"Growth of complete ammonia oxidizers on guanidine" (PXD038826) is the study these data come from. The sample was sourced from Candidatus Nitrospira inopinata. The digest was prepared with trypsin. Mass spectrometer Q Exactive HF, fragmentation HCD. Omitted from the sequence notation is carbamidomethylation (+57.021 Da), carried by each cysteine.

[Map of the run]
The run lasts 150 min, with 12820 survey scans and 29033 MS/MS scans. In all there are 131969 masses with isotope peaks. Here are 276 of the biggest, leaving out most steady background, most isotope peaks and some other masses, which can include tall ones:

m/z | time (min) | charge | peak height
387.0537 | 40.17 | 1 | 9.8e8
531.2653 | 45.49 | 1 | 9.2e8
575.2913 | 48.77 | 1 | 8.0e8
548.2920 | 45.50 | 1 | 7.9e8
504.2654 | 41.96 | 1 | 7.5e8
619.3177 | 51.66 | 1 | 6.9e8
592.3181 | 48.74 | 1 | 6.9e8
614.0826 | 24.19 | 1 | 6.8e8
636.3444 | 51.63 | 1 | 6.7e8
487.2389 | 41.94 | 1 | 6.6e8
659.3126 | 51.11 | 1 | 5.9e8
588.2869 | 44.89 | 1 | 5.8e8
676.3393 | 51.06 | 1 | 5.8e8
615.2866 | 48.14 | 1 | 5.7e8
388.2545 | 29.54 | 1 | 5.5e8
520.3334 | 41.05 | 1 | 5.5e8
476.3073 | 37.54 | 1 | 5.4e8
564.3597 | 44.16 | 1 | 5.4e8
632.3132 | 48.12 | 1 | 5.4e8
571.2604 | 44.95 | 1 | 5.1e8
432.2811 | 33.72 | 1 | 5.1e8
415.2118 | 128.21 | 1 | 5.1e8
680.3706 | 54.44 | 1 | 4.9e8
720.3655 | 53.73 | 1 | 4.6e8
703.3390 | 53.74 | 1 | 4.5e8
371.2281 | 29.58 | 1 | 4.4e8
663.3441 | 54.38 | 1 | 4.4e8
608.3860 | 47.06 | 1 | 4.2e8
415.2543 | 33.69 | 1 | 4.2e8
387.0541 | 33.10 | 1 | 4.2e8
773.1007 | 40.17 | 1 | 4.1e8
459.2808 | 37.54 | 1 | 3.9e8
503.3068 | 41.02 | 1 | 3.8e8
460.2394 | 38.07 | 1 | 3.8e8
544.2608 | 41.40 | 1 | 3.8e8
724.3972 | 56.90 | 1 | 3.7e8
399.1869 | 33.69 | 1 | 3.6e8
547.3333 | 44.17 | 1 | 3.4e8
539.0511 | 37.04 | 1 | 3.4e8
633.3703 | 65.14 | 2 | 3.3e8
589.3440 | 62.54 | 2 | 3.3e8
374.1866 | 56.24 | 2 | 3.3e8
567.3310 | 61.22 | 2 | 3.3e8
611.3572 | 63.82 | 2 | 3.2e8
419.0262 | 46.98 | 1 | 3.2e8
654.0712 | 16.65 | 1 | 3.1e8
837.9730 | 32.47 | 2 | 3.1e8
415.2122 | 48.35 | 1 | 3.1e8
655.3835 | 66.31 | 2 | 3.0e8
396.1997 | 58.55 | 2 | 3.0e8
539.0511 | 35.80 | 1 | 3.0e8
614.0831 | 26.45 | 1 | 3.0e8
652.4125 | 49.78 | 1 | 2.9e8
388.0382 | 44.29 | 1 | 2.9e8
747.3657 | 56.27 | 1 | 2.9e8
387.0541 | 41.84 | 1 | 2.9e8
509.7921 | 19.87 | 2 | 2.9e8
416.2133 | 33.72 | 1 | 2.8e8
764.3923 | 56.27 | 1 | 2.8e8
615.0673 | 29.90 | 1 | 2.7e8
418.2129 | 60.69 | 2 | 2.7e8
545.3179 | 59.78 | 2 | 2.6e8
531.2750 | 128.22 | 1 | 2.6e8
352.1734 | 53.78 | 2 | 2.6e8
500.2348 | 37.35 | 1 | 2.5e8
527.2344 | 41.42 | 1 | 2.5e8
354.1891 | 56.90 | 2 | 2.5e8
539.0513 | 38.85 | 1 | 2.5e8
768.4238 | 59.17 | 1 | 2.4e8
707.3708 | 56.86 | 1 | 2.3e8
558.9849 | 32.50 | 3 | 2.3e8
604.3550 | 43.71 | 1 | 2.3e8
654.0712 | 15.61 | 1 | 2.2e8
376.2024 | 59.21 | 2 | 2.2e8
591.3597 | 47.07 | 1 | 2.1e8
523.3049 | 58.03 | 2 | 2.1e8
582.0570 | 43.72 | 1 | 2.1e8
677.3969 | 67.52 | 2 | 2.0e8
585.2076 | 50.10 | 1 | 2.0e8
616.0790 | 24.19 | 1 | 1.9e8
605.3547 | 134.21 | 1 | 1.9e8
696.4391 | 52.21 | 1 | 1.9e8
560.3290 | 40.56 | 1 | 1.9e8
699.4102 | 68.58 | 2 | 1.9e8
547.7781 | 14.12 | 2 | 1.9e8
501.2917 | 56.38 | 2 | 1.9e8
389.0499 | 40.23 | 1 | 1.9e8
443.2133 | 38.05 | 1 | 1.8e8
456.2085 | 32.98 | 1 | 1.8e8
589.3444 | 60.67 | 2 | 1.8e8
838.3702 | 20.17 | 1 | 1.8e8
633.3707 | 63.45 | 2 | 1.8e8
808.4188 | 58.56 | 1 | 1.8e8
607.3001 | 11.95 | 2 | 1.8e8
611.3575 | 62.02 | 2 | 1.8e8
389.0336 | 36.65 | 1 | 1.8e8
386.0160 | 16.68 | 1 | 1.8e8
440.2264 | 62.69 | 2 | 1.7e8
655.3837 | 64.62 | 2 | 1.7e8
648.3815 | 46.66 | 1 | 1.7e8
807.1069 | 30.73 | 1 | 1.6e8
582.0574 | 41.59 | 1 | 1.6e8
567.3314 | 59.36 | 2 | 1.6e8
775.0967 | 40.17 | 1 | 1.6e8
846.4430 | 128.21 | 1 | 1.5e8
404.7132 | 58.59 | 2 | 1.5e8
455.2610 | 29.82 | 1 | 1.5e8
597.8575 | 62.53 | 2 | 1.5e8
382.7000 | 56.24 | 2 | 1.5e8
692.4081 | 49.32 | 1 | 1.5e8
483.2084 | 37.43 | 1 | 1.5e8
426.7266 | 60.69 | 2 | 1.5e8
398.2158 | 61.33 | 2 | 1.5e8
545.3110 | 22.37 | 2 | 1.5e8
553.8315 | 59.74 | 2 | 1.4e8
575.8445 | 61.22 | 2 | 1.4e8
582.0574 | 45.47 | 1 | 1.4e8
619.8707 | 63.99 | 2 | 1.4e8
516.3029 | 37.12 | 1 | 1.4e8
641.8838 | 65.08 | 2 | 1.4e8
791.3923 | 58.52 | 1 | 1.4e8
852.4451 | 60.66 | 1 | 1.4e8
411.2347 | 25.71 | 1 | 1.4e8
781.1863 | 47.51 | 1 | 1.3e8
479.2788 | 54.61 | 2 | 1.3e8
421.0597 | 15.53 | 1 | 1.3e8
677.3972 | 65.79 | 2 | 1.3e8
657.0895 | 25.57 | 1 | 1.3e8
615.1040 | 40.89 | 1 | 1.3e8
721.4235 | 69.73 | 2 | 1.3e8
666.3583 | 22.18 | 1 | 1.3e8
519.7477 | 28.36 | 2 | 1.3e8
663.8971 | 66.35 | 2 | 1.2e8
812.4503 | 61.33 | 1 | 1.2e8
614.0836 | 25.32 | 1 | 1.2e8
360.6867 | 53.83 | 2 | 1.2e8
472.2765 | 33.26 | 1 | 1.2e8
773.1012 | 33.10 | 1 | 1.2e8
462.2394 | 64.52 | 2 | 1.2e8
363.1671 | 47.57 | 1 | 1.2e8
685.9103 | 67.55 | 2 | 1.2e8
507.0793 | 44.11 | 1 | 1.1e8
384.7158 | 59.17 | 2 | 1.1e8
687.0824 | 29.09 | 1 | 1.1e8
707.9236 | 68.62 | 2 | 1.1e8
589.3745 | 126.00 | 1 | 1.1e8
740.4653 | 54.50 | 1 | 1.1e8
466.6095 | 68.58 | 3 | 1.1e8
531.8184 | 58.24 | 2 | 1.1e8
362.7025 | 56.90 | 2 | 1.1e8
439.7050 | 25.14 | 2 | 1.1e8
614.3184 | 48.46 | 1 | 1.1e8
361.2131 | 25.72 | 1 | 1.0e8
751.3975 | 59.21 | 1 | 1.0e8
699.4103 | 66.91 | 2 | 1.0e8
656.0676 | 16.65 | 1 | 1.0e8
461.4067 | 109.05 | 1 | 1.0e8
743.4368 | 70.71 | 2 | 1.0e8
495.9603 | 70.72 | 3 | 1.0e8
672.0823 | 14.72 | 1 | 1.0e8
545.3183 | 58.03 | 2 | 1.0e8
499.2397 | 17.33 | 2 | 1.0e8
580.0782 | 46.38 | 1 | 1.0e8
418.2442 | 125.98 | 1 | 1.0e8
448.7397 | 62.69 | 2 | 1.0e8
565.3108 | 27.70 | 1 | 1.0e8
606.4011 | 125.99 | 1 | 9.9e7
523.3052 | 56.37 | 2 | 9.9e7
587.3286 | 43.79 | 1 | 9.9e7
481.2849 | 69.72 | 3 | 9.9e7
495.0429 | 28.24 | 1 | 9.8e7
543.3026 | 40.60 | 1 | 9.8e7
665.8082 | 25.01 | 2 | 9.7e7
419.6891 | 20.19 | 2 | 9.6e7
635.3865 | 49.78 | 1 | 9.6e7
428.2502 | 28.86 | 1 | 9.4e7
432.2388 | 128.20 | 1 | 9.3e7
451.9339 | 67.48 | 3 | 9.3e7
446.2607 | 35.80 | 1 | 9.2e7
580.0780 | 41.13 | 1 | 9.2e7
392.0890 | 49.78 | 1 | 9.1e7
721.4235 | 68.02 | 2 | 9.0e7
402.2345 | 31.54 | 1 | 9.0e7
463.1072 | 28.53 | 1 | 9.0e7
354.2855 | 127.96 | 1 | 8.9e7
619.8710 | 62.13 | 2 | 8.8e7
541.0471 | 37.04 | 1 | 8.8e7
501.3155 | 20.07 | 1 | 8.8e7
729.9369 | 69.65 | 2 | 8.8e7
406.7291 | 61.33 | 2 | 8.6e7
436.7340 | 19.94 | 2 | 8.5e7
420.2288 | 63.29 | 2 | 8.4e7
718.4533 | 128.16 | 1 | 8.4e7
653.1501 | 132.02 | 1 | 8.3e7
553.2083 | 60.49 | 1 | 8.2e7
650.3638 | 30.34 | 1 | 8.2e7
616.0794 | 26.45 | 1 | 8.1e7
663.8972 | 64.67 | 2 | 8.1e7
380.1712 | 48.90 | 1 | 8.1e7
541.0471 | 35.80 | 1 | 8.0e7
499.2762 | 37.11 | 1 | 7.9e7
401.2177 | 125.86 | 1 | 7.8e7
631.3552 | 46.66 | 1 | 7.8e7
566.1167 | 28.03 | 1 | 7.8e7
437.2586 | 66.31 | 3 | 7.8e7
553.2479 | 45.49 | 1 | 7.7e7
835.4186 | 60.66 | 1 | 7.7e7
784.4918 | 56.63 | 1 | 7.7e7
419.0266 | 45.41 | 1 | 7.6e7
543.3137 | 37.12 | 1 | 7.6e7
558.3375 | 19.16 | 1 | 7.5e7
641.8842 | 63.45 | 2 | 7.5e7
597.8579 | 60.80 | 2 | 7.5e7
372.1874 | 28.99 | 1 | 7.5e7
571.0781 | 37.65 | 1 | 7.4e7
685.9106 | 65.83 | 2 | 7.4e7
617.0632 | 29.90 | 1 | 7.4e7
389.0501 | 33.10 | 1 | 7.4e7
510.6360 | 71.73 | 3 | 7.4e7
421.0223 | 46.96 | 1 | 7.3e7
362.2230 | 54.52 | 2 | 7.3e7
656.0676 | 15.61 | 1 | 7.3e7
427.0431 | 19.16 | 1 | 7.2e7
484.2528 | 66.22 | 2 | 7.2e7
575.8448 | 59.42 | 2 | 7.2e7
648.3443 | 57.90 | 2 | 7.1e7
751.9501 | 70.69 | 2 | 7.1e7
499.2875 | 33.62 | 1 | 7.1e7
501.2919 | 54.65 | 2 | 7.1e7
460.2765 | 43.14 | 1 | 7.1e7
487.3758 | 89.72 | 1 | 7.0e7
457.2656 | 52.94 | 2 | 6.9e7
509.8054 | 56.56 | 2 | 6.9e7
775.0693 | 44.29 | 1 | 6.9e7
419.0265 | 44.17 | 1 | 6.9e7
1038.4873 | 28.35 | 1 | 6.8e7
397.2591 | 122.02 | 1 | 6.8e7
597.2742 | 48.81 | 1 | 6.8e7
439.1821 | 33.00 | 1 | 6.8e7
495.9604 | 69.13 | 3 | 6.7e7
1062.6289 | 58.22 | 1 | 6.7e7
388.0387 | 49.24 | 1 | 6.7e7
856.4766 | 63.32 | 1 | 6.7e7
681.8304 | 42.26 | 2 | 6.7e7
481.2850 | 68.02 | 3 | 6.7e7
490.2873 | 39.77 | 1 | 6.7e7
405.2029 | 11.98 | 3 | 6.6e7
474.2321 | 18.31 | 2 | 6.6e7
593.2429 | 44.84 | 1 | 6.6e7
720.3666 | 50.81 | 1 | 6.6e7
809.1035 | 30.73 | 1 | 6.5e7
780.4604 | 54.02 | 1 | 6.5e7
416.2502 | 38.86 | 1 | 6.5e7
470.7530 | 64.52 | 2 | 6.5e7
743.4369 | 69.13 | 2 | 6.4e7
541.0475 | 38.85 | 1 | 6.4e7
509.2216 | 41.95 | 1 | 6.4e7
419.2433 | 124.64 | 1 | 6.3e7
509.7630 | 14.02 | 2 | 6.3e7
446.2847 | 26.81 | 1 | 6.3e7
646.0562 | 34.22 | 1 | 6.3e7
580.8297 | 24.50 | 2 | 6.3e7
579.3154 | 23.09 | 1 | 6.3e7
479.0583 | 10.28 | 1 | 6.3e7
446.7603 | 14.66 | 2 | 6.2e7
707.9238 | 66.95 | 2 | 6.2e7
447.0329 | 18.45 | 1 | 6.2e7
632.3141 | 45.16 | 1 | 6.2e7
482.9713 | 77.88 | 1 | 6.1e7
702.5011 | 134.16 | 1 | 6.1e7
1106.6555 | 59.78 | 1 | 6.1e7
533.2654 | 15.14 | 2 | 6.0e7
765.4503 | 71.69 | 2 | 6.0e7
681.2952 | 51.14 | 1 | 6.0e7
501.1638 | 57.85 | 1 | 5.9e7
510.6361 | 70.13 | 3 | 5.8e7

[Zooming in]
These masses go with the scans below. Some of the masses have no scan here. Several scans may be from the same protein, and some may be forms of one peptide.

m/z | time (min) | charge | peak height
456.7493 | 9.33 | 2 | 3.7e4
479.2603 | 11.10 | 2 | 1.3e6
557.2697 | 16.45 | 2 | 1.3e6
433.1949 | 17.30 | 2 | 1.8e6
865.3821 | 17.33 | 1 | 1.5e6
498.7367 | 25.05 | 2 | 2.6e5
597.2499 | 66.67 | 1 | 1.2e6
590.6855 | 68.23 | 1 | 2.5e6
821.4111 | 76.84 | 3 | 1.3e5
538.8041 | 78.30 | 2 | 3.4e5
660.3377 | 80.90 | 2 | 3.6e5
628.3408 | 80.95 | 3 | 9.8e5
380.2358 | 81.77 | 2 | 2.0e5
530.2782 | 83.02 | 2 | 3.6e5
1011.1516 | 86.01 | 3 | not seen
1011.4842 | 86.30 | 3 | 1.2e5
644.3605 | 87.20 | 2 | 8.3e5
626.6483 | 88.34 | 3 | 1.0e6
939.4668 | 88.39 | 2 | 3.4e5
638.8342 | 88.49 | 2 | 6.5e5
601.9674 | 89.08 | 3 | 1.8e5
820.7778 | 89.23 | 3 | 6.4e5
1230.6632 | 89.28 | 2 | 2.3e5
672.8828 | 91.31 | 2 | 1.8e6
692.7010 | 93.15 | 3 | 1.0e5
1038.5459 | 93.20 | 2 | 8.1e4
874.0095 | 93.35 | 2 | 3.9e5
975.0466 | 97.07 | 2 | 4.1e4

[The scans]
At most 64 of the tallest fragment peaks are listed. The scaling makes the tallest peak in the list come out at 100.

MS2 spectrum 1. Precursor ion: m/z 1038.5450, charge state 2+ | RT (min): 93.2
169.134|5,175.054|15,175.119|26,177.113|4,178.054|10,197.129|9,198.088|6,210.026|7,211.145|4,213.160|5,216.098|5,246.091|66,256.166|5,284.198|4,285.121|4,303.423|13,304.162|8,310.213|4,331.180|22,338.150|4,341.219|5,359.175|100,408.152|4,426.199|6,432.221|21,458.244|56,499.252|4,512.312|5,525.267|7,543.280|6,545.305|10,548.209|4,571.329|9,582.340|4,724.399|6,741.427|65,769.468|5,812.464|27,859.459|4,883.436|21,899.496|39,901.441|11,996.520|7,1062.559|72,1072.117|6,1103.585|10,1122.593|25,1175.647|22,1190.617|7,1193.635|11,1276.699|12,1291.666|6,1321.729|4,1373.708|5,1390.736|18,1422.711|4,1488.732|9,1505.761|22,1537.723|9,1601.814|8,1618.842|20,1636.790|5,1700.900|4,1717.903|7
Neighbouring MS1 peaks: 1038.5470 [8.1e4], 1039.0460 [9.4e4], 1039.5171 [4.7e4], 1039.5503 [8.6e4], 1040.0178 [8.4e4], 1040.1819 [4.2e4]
Assigned peaks:
- 169.134: internal PV-CO
- 175.054: b1
- 175.119: y1
- 197.129: internal PV
- 198.088: internal NT-H2O
- 213.160: internal IV
- 216.098: internal NT
- 246.091: b2
- 284.198: internal AIV
- 304.162: y2
- 310.213: internal PVI
- 331.180: a3
- 341.219: internal VIQ
- 359.175: b3
- 432.221: y3
- 458.244: b4
- 545.305: y4
- 571.329: b5
- 724.399: y6-NH3
- 741.427: y6
- 812.464: y7
- 859.459: y15 2+
- 883.436: b8-H2O
- 899.496: y8
- 901.441: b8
- 996.520: b9-H2O
- 1062.559: y9
- 1175.647: y10
- 1276.699: y11
- 1373.708: y12-NH3
- 1390.736: y12
- 1488.732: y13-NH3
- 1505.761: y13
- 1601.814: y14-NH3
- 1618.842: y14
- 1700.900: y15-NH3
- 1717.903: y15
ID: (carb)-MAIVLDNTIYSAPVIQER, probability 0.90

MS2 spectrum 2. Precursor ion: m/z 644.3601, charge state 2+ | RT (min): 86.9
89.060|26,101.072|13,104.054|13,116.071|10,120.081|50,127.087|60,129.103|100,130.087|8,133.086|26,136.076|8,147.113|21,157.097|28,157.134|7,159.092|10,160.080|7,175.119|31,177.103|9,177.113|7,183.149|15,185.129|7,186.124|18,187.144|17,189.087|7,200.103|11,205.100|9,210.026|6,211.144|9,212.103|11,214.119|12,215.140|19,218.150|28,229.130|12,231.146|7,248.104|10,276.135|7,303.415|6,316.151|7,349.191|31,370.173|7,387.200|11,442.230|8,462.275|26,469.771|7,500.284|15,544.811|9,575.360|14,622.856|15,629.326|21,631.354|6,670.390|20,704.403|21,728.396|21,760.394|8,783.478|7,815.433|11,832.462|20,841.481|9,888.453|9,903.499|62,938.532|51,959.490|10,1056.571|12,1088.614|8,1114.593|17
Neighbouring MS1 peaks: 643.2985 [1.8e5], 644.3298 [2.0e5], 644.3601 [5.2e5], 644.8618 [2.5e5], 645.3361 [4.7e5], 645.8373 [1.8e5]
Assigned peaks:
- 101.072: imm. Q
- 104.054: imm. M
- 129.103: a2
- 130.087: y1-NH3
- 147.113: y1
- 157.097: b2
- 186.124: a3
- 214.119: b3
- 218.150: y2
- 349.191: y3
- 442.230: internal AQEI
- 462.275: y4
- 575.360: y5
- 704.403: y6
- 815.433: y7-NH3
- 832.462: y7
- 903.499: y8
- 1114.593: y10-NH3
ID: GVGK(carb)AQEILMAK, probability 0.65; alternatively (carb)-GVGKAQEILMAK, probability 0.20
Same sequence; the site is what is uncertain.

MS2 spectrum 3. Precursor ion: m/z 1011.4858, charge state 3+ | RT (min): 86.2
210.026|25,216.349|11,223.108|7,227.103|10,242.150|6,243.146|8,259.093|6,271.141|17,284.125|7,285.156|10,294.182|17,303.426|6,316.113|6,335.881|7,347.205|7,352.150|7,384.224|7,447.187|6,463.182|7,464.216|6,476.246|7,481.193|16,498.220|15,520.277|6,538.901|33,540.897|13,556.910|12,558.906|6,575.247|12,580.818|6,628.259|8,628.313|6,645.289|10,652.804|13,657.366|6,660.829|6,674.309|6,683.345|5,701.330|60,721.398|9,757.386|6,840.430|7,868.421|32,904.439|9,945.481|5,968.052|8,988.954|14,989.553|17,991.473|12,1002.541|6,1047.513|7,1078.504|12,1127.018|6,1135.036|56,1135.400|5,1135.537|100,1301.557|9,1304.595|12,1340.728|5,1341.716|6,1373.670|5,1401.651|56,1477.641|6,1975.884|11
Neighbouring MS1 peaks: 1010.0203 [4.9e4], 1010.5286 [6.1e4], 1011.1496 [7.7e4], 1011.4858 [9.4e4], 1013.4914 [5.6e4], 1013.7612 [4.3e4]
Assigned peaks:
- 284.125: internal PEG
- 294.182: internal PPV
- 316.113: b3
- 347.205: y3
- 447.187: internal PEGY
- 463.182: b4
- 476.246: y4
- 498.220: internal PPESS
- 520.277: internal PPVPE
- 575.247: internal PEGYQ
- 652.804: y12 2+
- 701.330: y13 2+
- 904.439: y8
- 991.473: y9
- 1078.504: y10
- 1135.036: y21 2+
- 1135.537: y21 2+ isotope
- 1304.595: y12
- 1401.651: y13
- 1975.884: y18
ID: GEEFVSLPPVPEGYQPPESSGEIEEATR picked at isotope +2, probability 0.90

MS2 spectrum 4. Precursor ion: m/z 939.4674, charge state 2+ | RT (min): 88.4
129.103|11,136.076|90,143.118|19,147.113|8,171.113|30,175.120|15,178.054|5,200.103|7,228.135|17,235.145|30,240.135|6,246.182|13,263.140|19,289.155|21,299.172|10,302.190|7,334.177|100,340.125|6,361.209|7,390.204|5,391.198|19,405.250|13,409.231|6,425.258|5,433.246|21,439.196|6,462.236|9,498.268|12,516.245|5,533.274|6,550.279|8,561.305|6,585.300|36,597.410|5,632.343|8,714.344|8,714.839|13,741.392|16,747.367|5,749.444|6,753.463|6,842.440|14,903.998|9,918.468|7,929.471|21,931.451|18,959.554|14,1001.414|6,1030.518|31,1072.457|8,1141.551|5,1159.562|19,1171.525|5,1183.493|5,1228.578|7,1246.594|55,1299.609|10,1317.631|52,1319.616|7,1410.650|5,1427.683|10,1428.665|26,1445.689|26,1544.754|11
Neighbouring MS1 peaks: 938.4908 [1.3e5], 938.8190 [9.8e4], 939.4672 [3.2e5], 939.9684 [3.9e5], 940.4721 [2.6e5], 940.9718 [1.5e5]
Assigned peaks:
- 129.103: y1-H2O
- 136.076: imm. Y
- 143.118: a2
- 147.113: y1
- 171.113: b2
- 200.103: internal QA
- 228.135: internal VQ
- 235.145: internal VY-CO
- 246.182: y2
- 263.140: internal VY
- 299.172: internal VQA
- 334.177: b3
- 340.125: internal SHD
- 361.209: y3
- 391.198: internal YVQ
- 405.250: a4
- 433.246: b4
- 439.196: internal VSHD
- 462.236: internal YVQA
- 498.268: y4
- 561.305: b5
- 585.300: y5
- 632.343: b6
- 714.344: y14-H2O 2+
- 714.839: y14-NH3 2+
- 741.392: y7
- 842.440: y8
- 929.471: y9
- 931.451: b9-H2O
- 1030.518: y10
- 1141.551: y11-H2O
- 1159.562: y11
- 1228.578: y12-H2O
- 1246.594: y12
- 1299.609: y13-H2O
- 1317.631: y13
- 1427.683: y14-H2O
- 1428.665: y14-NH3
- 1445.689: y14
- 1544.754: y15
ID: AVYVQASETSTGVSHDVK, probability 0.99

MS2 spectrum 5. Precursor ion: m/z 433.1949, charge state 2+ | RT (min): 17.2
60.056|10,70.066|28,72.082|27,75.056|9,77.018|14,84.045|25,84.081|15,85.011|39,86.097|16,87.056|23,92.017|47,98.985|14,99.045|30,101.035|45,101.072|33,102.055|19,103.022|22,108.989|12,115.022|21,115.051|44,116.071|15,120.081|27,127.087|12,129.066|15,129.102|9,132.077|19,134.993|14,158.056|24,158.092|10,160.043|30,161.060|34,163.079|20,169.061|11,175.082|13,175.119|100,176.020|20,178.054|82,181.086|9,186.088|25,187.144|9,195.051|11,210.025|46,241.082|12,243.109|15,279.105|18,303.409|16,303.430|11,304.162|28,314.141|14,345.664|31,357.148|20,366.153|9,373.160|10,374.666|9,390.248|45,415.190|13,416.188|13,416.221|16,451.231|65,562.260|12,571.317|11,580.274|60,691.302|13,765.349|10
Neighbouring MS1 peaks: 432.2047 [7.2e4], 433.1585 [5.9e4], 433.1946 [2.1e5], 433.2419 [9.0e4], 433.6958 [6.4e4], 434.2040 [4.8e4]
Assigned peaks:
- 84.045: imm. E-H2O
- 101.035: b1
- 101.072: imm. Q
- 102.055: imm. E
- 120.081: imm. F
- 158.056: b2
- 158.092: y1-NH3
- 175.119: y1
- 304.162: y2
- 345.664: y5-H2O 2+
- 374.666: y6-NH3 2+
- 451.231: y3
- 562.260: y4-H2O
- 580.274: y4
- 691.302: y5-NH3
- 765.349: y6
ID: (carb)-GGQEFER, probability 0.85; alternatively something else, probability 0.15

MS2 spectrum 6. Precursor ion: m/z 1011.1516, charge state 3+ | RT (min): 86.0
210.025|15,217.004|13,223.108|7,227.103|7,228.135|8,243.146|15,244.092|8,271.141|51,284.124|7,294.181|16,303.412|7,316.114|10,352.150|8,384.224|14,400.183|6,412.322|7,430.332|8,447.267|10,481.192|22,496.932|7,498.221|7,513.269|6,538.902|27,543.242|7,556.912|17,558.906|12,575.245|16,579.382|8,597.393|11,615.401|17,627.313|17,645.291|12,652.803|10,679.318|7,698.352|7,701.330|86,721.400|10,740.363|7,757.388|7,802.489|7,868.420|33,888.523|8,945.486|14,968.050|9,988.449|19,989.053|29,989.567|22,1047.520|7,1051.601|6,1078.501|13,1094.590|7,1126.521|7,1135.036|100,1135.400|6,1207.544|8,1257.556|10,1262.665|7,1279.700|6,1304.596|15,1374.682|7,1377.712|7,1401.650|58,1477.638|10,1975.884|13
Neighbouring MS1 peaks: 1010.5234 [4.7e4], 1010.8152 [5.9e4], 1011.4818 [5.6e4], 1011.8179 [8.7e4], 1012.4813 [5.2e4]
Assigned peaks:
- 284.124: internal PEG
- 294.181: internal PPV
- 316.114: b3
- 498.221: internal PPESS
- 575.245: internal PEGYQ
- 652.803: y12 2+
- 701.330: y13 2+
- 988.449: y18 2+
- 1078.501: y10
- 1126.521: y21-NH3 2+
- 1135.036: y21 2+
- 1207.544: y11
- 1304.596: y12
- 1401.650: y13
- 1975.884: y18
ID: GEEFVSLPPVPEGYQPPESSGEIEEATR picked at isotope +1, probability 0.90

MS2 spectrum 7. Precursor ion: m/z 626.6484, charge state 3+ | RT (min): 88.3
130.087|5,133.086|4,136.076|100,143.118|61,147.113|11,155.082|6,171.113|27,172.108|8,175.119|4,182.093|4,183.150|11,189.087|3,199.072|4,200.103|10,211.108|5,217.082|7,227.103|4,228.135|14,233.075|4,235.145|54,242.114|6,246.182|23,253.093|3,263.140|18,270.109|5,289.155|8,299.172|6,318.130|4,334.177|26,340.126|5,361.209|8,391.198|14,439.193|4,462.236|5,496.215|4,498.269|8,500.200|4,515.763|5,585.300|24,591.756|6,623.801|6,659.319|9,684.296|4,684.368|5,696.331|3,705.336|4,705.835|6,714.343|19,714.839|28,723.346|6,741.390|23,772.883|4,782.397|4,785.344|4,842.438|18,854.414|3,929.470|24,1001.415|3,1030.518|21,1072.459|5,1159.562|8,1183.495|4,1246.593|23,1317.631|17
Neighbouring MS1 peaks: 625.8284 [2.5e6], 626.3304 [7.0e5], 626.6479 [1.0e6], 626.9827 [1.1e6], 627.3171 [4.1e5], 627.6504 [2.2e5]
The same neutral mass as scan 4, in a different charge state and at about the same time. Shared peaks include scan 4's y5, y7, y8, y9, y10, y11, y12 and y13.
Assigned peaks:
- 130.087: y1-NH3
- 136.076: imm. Y
- 143.118: a2
- 147.113: y1
- 171.113: b2
- 172.108: internal QA-CO
- 189.087: internal TS
- 199.072: internal SE-H2O
- 200.103: internal QA
- 217.082: internal SE
- 228.135: internal VQ
- 235.145: internal VY-CO
- 246.182: y2
- 253.093: internal HD
- 263.140: internal VY
- 299.172: internal VQA
- 318.130: internal SET
- 334.177: b3
- 340.126: internal SHD
- 361.209: y3
- 391.198: internal YVQ
- 439.193: internal VSHD
- 462.236: internal YVQA
- 498.269: y4
- 515.763: y10 2+
- 585.300: y5
- 623.801: y12 2+
- 659.319: y13 2+
- 684.368: y6
- 714.343: y14-H2O 2+
- 714.839: y14-NH3 2+
- 723.346: y14 2+
- 741.390: y7
- 772.883: y15 2+
- 842.438: y8
- 854.414: y16 2+
- 929.470: y9
- 1030.518: y10
- 1159.562: y11
- 1246.593: y12
- 1317.631: y13
ID: AVYVQASETSTGVSHDVK, probability 0.99

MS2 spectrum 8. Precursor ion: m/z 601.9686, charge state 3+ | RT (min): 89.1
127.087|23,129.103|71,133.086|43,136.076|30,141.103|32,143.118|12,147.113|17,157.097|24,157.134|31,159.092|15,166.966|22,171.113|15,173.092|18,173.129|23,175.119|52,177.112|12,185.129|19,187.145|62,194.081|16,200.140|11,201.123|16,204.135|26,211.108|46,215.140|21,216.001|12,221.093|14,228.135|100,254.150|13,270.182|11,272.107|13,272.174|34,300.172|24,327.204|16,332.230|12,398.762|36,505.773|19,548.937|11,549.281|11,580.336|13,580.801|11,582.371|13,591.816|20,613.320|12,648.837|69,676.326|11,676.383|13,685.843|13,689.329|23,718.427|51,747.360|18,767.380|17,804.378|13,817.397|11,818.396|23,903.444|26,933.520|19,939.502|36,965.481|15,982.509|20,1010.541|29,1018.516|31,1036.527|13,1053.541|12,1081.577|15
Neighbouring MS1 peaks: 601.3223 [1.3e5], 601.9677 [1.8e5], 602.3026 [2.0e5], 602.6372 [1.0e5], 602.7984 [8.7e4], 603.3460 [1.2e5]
Assigned peaks: nothing assigned
ID: unidentified

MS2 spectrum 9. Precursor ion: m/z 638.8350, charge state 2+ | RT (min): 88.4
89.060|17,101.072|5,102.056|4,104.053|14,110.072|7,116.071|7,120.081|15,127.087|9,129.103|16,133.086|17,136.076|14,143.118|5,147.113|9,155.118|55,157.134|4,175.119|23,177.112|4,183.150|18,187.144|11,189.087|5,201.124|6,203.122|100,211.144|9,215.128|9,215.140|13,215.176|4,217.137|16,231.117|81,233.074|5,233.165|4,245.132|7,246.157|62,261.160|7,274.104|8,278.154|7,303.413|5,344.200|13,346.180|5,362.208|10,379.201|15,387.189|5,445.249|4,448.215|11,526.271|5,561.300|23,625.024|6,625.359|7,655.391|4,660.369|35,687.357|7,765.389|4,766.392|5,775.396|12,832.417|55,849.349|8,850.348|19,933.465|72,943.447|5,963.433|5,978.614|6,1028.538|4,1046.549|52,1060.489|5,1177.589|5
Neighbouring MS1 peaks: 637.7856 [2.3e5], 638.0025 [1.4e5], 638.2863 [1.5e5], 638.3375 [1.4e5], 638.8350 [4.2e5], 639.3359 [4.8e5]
Assigned peaks:
- 104.053: imm. M
- 175.119: y1
- 187.144: internal LT-CO
- 201.124: internal LS
- 203.122: a2
- 215.140: internal LT
- 217.137: internal ML-CO
- 231.117: b2
- 245.132: internal ML
- 246.157: y2
- 274.104: internal TGD
- 344.200: b3
- 346.180: internal MLT
- 387.189: internal LTGD
- 445.249: b4
- 448.215: y4
- 561.300: y5
- 660.369: y6
- 775.396: y7
- 832.417: y8
- 933.465: y9
- 1028.538: y10-H2O
- 1046.549: y10
- 1177.589: y11
ID: VMLTGDVLSDAR, probability 0.99

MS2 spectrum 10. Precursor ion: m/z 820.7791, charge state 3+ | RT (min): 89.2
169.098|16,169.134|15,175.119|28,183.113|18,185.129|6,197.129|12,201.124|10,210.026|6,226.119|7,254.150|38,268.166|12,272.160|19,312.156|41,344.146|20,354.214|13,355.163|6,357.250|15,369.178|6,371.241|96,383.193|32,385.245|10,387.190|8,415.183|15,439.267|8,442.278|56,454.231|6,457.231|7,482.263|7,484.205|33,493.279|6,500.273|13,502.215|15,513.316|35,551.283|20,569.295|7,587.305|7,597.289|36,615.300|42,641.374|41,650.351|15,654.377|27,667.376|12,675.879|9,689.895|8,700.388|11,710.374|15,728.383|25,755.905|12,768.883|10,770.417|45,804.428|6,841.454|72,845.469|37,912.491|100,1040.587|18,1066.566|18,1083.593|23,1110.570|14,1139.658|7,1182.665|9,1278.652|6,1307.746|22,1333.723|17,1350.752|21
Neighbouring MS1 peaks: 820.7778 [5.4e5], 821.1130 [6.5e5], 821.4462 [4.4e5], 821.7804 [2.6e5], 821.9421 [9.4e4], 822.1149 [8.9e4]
Assigned peaks:
- 169.098: internal AP
- 169.134: internal PV-CO
- 175.119: y1
- 183.113: b2-H2O
- 185.129: internal AI
- 197.129: internal PV
- 201.124: b2
- 254.150: b3-H2O
- 268.166: internal PAV
- 272.160: b3
- 312.156: internal PVD
- 344.146: internal IDD
- 354.214: y3-NH3
- 355.163: internal DAPA
- 357.250: a4
- 371.241: y3
- 383.193: internal PVDA
- 385.245: b4
- 387.190: internal SAID
- 415.183: internal AIDD
- 439.267: internal PAVK(carb)
- 442.278: y4
- 457.231: internal IDDI
- 482.263: b5-H2O
- 500.273: b5
- 513.316: y5
- 551.283: internal PVDAPA
- 587.305: a6
- 597.289: b6-H2O
- 615.300: b6
- 641.374: y6
- 675.879: y13 2+
- 700.388: a7
- 710.374: b7-H2O
- 728.383: b7
- 770.417: y7
- 841.454: y8
- 912.491: y9
- 1066.566: y10-NH3
- 1083.593: y10
- 1110.570: b11
- 1182.665: y11
- 1278.652: b13
- 1333.723: y13-NH3
- 1350.752: y13
ID: LSAIDDIPVDAPAVK(carb)AAEQAAPVR, probability 0.90

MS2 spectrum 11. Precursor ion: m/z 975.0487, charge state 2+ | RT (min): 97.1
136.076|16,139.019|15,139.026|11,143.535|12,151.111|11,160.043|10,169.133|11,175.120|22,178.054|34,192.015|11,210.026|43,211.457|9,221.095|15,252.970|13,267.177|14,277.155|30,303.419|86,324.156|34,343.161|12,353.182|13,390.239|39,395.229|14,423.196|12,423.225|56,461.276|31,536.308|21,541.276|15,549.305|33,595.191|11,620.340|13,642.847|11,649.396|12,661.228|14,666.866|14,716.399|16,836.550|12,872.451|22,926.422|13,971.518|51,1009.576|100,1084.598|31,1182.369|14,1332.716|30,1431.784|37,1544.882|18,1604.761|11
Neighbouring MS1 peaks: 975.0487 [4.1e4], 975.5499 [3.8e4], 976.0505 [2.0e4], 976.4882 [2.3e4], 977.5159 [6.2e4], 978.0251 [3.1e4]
Assigned peaks:
- 136.076: imm. Y
- 221.095: y2
- 277.155: b2
- 324.156: internal PPE
- 353.182: internal PGPT
- 390.239: b3
- 395.229: internal PTPV
- 423.225: internal VPPE
- 461.276: b4
- 536.308: internal PPEVL
- 549.305: internal PGPTPV
- 649.396: internal PPEVLL
- 1009.576: b10
- 1332.716: b13
- 1431.784: b14
- 1544.882: b15
ID: YLLAPGPTPVPPEVLLAMA, probability 0.90

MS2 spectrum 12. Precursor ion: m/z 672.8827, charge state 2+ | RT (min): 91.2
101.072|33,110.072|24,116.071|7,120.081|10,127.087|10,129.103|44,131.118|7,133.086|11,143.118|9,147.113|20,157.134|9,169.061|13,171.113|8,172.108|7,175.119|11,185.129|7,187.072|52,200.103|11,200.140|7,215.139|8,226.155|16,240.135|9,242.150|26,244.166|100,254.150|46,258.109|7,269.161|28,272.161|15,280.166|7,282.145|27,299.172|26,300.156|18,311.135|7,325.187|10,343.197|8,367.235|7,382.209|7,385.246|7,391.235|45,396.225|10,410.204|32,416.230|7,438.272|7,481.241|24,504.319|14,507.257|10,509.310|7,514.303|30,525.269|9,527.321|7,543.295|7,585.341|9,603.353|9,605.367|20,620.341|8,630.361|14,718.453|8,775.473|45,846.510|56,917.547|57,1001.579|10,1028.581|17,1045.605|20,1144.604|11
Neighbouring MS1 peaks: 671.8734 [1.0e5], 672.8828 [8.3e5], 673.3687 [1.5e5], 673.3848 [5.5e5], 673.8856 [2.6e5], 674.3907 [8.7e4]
Assigned peaks:
- 101.072: imm. Q
- 120.081: imm. F
- 129.103: y1-H2O
- 143.118: internal GI-CO
- 147.113: y1
- 169.061: b2-H2O
- 171.113: internal GI
- 172.108: internal QA-CO
- 187.072: b2
- 200.103: internal QA
- 215.139: internal LT
- 226.155: y2-H2O
- 242.150: internal IQ
- 244.166: y2
- 272.161: a3
- 282.145: b3-H2O
- 299.172: internal GIQ
- 300.156: b3
- 343.197: internal AGLT
- 385.246: internal GLTL
- 391.235: y3
- 410.204: b4-H2O
- 481.241: b5-H2O
- 504.319: y4
- 514.303: y10-H2O 2+
- 605.367: y5
- 718.453: y6
- 775.473: y7
- 846.510: y8
- 917.547: y9
- 1028.581: y10-NH3
- 1045.605: y10
ID: EGIQAAGLTLFPK, probability 0.99

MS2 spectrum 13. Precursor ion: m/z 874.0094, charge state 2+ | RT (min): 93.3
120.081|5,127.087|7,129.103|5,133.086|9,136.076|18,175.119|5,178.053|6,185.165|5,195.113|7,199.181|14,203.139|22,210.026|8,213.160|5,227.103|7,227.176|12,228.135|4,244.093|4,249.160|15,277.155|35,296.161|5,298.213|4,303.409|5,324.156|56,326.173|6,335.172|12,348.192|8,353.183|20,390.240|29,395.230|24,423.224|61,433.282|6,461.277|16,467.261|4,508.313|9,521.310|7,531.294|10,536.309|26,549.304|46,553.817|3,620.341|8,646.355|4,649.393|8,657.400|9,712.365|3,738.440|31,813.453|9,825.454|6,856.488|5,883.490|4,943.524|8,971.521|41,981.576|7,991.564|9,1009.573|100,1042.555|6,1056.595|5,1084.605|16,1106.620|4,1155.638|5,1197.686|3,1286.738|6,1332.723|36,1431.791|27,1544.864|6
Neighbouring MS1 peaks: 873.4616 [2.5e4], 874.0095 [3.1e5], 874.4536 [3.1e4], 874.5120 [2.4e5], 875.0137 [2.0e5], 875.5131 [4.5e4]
Compared with scan 11, the neutral mass is about 202.08 Da lighter. Shared peaks include scan 11's b2, b3, b4, b10, b13, b14 and b15.
Assigned peaks:
- 136.076: imm. Y
- 203.139: y2
- 249.160: a2
- 277.155: b2
- 296.161: internal PTP
- 298.213: y3-H2O
- 324.156: internal PPE
- 326.173: internal PEV
- 353.183: internal PGPT
- 390.240: b3
- 395.230: internal PTPV
- 423.224: internal VPPE
- 433.282: a4
- 461.277: b4
- 536.309: internal PPEVL
- 549.304: internal PGPTPV
- 649.393: internal PPEVLL
- 738.440: y7
- 813.453: b8
- 981.576: a10
- 991.564: b10-H2O
- 1009.573: b10
- 1106.620: b11
- 1286.738: y13
- 1332.723: b13
- 1431.791: b14
- 1544.864: b15
ID: YLLAPGPTPVPPEVLLA, probability 0.99

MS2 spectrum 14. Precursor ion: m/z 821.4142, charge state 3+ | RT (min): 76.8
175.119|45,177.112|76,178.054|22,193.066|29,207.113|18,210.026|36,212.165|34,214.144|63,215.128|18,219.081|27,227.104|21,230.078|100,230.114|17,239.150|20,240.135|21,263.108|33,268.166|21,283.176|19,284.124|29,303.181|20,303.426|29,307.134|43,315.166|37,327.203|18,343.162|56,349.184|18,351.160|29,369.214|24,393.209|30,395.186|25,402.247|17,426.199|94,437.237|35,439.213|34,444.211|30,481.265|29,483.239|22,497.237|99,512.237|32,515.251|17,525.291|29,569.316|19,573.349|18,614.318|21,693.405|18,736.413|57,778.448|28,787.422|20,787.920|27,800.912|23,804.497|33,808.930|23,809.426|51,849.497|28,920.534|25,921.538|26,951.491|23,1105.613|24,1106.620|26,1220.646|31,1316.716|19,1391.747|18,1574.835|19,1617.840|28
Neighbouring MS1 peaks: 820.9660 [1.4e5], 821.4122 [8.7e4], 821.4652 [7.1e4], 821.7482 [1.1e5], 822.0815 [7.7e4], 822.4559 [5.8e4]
Assigned peaks:
- 175.119: y1
- 402.247: y3
- 693.405: y5
- 787.422: y14 2+
- 787.920: y14 2+ isotope
ID: SDALTAVCAPEGIDGQAIYKNLR, probability 0.30; alternatively something else, probability 0.70

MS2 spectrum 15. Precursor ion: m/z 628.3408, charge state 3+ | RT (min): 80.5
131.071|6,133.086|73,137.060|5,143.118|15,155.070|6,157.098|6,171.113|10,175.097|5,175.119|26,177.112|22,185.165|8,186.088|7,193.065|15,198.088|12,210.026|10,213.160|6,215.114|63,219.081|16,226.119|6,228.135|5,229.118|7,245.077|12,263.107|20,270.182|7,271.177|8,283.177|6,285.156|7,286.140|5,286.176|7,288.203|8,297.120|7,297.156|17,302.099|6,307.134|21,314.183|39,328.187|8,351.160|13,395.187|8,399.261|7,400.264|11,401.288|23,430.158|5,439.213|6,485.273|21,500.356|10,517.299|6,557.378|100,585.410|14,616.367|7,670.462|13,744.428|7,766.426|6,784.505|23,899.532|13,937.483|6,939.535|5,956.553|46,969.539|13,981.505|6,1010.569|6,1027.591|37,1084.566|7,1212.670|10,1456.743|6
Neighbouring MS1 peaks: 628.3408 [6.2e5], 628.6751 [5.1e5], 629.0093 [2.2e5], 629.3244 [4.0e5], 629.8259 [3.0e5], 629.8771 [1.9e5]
Assigned peaks:
- 229.118: b2
- 485.273: y9 2+
- 517.299: y5
- 616.367: y6
- 744.428: y7
- 969.539: y9
- 1084.566: y10
ID: VEWGRAVDPQQVADALK picked at isotope +1, probability 0.65; alternatively something else, probability 0.35

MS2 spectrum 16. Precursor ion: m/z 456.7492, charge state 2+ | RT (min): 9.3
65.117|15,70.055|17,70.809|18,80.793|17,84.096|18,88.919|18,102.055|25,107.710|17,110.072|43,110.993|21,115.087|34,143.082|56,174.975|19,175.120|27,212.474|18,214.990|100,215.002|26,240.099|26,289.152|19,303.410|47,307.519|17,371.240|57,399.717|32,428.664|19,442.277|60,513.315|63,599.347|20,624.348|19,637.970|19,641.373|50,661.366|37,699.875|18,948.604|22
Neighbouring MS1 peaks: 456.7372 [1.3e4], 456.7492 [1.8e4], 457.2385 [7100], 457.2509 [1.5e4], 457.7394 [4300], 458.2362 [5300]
Compared with scan 10, this peptide measures about 1547.83 Da lighter. Shared peaks include that scan's y1, y3, y4, y5 and y6.
Assigned peaks:
- 102.055: imm. E
- 115.087: a2
- 143.082: b2
- 175.120: y1
- 371.240: y3
- 442.277: y4
- 513.315: y5
- 624.348: y6-NH3
- 641.373: y6
ID: AAEQAAPVR, probability 0.99

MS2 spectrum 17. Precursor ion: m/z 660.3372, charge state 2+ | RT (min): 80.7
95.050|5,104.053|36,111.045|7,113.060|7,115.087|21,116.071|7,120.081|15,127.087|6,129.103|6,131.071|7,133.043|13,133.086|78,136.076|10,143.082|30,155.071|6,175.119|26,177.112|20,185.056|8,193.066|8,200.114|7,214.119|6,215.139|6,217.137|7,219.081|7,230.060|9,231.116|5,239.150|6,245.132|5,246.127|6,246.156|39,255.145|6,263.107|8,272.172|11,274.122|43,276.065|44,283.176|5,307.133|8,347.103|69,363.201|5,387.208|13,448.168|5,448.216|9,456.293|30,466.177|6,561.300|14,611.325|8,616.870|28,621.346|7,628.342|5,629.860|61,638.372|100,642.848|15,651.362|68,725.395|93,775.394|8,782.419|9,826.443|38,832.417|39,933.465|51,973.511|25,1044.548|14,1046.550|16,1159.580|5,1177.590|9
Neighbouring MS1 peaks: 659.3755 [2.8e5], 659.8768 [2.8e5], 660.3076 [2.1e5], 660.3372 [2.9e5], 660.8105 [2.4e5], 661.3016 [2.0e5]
Against scan 9, the neutral mass is about 43.00 Da heavier. Shared peaks include that scan's y2, y4, y5, y7, y8, y9, y10 and y11. Shifted by that mass: scan 9's b2 to 274.122, b3 to 387.208.
Assigned peaks:
- 104.053: imm. M
- 115.087: a1
- 143.082: b1
- 175.119: y1
- 246.127: a2
- 246.156: y2
- 274.122: b2
- 387.208: b3
- 448.216: y4
- 561.300: y5
- 775.394: y7
- 832.417: y8
- 933.465: y9
- 1046.550: y10
- 1159.580: y11-H2O
- 1177.590: y11
ID: (carb)-VMLTGDVLSDAR, probability 0.90

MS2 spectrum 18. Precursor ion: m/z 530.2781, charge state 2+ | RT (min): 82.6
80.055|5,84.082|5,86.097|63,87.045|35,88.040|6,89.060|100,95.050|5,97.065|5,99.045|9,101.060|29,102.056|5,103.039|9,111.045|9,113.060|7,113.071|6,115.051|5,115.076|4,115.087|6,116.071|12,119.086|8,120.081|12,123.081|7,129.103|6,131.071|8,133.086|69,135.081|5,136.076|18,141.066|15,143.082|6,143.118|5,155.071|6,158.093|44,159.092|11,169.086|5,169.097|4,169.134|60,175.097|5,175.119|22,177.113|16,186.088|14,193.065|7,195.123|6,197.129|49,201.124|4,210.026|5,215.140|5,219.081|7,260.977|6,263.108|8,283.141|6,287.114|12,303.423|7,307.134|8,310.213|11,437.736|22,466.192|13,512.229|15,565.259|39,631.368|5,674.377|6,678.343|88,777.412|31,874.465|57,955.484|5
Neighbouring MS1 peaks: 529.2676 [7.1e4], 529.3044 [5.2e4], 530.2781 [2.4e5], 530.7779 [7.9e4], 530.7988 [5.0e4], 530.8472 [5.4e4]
Assigned peaks:
- 86.097: imm. L/I
- 158.093: a2
- 175.119: y1
- 186.088: b2
- 283.141: b3
- 310.213: internal PVI
- 437.736: y7 2+
- 466.192: y3
- 565.259: y4
- 678.343: y5
- 777.412: y6
- 874.465: y7
ID: NAPVIVCMR, probability 0.99

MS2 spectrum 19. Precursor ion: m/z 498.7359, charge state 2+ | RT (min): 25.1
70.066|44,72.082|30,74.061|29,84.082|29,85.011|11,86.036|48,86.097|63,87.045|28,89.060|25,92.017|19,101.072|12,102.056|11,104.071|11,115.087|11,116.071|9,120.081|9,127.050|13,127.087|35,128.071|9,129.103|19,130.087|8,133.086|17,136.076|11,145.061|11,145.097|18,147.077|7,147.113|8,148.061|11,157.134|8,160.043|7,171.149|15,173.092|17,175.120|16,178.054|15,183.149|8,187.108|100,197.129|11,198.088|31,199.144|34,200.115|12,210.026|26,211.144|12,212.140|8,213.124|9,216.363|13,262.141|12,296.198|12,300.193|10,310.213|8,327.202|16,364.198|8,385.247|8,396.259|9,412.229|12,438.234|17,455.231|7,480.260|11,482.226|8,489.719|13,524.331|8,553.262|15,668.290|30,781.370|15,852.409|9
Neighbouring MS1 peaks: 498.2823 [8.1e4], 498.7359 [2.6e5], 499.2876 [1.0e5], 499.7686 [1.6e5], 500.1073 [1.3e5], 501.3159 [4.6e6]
Assigned peaks:
- 74.061: imm. T
- 84.082: imm. K-NH3
- 86.097: imm. L/I
- 129.103: y1-H2O
- 130.087: y1-NH3
- 136.076: imm. Y
- 145.061: b1
- 147.113: y1
- 198.088: b2-H2O
- 262.141: y2
- 482.226: y4
- 553.262: y5
- 668.290: y6
- 781.370: y7
- 852.409: y8
ID: (carb)-TAIDAGYDK, probability 0.90

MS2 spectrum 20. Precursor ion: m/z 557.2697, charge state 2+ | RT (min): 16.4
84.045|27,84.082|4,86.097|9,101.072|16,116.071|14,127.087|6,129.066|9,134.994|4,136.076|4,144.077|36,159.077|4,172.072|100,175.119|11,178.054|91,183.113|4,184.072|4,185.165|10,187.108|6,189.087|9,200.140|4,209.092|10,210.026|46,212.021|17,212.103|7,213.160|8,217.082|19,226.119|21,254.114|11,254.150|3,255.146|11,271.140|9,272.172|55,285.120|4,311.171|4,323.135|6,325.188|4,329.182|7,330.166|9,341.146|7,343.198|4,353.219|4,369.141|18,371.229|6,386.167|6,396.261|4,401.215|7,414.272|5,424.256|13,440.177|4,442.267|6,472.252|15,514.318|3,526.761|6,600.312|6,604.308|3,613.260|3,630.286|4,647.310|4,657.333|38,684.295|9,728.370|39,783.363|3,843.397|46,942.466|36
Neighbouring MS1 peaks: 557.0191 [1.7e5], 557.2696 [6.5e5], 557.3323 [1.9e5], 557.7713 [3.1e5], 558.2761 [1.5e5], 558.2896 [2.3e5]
Assigned peaks:
- 84.045: imm. E-H2O
- 101.072: imm. Q
- 129.066: internal AG
- 144.077: a1
- 172.072: b1
- 175.119: y1
- 254.114: b2-NH3
- 255.146: y2-NH3
- 271.140: b2
- 272.172: y2
- 369.141: b3-NH3
- 386.167: b3
- 401.215: y3
- 440.177: b4-NH3
- 472.252: y4
- 600.312: y5
- 657.333: y6
- 728.370: y7
- 843.397: y8
- 942.466: y9
ID: (carb)-QVDAGQAEPR, probability 0.80; alternatively something else, probability 0.20

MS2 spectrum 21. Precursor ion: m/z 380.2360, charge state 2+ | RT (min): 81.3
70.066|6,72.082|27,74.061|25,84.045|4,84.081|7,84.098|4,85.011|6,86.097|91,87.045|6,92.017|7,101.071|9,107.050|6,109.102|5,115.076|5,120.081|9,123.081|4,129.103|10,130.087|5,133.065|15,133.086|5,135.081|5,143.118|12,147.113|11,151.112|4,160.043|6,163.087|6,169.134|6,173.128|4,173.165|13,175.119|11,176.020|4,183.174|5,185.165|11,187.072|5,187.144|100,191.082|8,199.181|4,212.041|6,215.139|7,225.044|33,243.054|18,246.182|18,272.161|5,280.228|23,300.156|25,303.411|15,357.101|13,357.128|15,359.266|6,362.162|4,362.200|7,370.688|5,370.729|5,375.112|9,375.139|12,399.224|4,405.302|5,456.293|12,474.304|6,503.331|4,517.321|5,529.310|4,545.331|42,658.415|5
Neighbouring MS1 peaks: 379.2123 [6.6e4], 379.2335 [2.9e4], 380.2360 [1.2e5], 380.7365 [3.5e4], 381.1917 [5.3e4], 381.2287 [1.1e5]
Assigned peaks:
- 72.082: imm. V
- 74.061: a1
- 84.045: imm. E-H2O
- 84.081: imm. K-NH3
- 86.097: imm. L/I
- 129.103: y1-H2O
- 130.087: y1-NH3
- 147.113: y1
- 187.072: internal GE
- 187.144: a2
- 215.139: b2
- 246.182: y2
- 272.161: b3
- 300.156: internal LGE
- 359.266: y3
- 399.224: internal GEIV
- 545.331: y5
- 658.415: y6
ID: TLGEIVK, probability 0.98

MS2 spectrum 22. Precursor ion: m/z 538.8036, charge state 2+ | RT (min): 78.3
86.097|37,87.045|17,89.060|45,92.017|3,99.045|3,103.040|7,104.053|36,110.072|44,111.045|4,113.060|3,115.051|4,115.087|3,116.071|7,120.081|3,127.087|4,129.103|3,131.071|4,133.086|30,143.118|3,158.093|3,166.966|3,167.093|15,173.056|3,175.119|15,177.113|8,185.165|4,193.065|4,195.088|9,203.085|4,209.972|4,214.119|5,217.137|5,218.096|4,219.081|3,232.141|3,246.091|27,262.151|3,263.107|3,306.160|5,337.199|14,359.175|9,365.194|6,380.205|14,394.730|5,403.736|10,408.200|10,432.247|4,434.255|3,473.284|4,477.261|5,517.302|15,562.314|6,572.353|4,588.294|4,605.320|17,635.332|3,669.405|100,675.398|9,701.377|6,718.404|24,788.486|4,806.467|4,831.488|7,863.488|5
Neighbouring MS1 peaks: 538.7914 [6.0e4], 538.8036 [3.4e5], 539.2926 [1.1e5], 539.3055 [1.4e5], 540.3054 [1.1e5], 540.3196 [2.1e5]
Assigned peaks:
- 86.097: imm. L/I
- 110.072: imm. H
- 158.093: y1-NH3
- 175.119: y1
- 214.119: b2
- 232.141: y2
- 380.205: a4
- 403.736: y7 2+
- 408.200: b4
- 432.247: y8 2+
- 473.284: y4
- 572.353: y5
- 669.405: y6
- 806.467: y7
- 863.488: y8
ID: (carb)-GLGHPVQLGR, probability 0.80; alternatively something else, probability 0.20

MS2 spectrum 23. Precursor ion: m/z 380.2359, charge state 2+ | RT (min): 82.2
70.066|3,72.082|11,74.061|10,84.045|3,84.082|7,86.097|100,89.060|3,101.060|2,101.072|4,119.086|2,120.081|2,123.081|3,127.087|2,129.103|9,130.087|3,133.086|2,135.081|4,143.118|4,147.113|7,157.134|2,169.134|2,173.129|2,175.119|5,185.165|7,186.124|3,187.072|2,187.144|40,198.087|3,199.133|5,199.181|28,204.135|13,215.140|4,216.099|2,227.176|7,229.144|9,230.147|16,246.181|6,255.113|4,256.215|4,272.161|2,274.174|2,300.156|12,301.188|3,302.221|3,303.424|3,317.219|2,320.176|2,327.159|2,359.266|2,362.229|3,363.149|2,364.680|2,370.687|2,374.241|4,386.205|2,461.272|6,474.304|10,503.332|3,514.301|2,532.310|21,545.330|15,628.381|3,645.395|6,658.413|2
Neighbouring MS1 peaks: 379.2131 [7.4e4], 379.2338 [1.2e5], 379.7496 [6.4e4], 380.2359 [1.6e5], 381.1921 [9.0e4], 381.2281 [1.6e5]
The same precursor as scan 21. Recurring here: that scan's b2, b3, y1, y2, y3, y5 and y6.
Assigned peaks:
- 72.082: imm. V
- 74.061: a1
- 84.045: imm. E-H2O
- 84.082: imm. K-NH3
- 86.097: imm. L/I
- 129.103: y1-H2O
- 130.087: y1-NH3
- 147.113: y1
- 187.072: internal GE
- 187.144: a2
- 215.140: b2
- 246.181: y2
- 272.161: b3
- 300.156: internal LGE
- 359.266: y3
- 545.330: y5
- 658.413: y6
ID: TLGEIVK, probability 0.95

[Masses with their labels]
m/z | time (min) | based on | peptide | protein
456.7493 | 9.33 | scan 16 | AAEQAAPVR | Lipoprotein (A0A0S4KZL2)
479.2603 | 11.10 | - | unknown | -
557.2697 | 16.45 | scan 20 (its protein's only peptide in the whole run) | (carb)-QVDAGQAEPR (uncertain) | nusG, if the peptide is right (rests on one peptide)
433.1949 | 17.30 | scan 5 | (carb)-GGQEFER | secD
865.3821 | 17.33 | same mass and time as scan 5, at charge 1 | (carb)-GGQEFER | secD
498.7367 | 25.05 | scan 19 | (carb)-TAIDAGYDK | secD
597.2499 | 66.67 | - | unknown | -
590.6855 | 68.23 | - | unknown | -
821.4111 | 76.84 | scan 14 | SDALTAVCAPEGIDGQAIYKNLR (only a guess) | Soluble hydrogenase, small subunit (A0A0S4KWQ8), if the peptide is right
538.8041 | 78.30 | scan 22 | (carb)-GLGHPVQLGR (uncertain) | Soluble hydrogenase, small subunit (A0A0S4KWQ8), if the peptide is right
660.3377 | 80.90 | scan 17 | (carb)-VMLTGDVLSDAR | secD
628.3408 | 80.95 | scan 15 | VEWGRAVDPQQVADALK picked at isotope +1 (uncertain) | Soluble hydrogenase, small subunit (A0A0S4KWQ8), if the peptide is right
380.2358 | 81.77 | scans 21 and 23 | TLGEIVK | Soluble hydrogenase, small subunit (A0A0S4KWQ8)
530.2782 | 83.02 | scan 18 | NAPVIVCMR | Lipoprotein (A0A0S4KZL2)
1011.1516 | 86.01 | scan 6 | GEEFVSLPPVPEGYQPPESSGEIEEATR picked at isotope +1 | Lipoprotein (A0A0S4KZL2)
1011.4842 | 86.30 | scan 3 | GEEFVSLPPVPEGYQPPESSGEIEEATR picked at isotope +2 | Lipoprotein (A0A0S4KZL2)
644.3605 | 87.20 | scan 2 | GVGK(carb)AQEILMAK (site uncertain) | Soluble hydrogenase, small subunit (A0A0S4KWQ8)
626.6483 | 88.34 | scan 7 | AVYVQASETSTGVSHDVK | Soluble hydrogenase, small subunit (A0A0S4KWQ8)
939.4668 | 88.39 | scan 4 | AVYVQASETSTGVSHDVK | Soluble hydrogenase, small subunit (A0A0S4KWQ8)
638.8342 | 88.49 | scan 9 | VMLTGDVLSDAR | secD
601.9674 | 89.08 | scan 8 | unknown | -
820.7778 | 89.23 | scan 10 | LSAIDDIPVDAPAVK(carb)AAEQAAPVR | Lipoprotein (A0A0S4KZL2)
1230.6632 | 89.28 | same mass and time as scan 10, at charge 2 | LSAIDDIPVDAPAVK(carb)AAEQAAPVR | Lipoprotein (A0A0S4KZL2)
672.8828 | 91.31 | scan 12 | EGIQAAGLTLFPK | Soluble hydrogenase, small subunit (A0A0S4KWQ8)
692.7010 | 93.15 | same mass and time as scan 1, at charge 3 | (carb)-MAIVLDNTIYSAPVIQER | secD
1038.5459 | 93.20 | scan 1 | (carb)-MAIVLDNTIYSAPVIQER | secD
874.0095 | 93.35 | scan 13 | YLLAPGPTPVPPEVLLA | Soluble hydrogenase, small subunit (A0A0S4KWQ8)
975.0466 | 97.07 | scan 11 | YLLAPGPTPVPPEVLLAMA | Soluble hydrogenase, small subunit (A0A0S4KWQ8)

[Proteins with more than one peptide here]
- Scans 1, 5, 9, 17 and 19: 4 peptides of Protein translocase subunit SecD (secD, A0A0S4KY56, Candidatus Nitrospira). These scans cover residues 270-281, 300-306, 316-333 and 472-480 of its 548 residues.
- Scans 2, 4, 7, 11, 12, 13, 21 and 23: 6 peptides of Soluble hydrogenase, small subunit (NITINOP_2642, A0A0S4KWQ8, Candidatus Nitrospira). These scans cover residues 5-23, 131-155, 276-288 and 369-380 of its 380 residues. Scans 14, 15 and 22 may belong here too.
- Scans 3, 6, 10, 16 and 18: 4 peptides of Lipoprotein (NITINOP_2911, A0A0S4KZL2, Candidatus Nitrospira). These scans cover residues 75-98 and 149-185 of its 264 residues.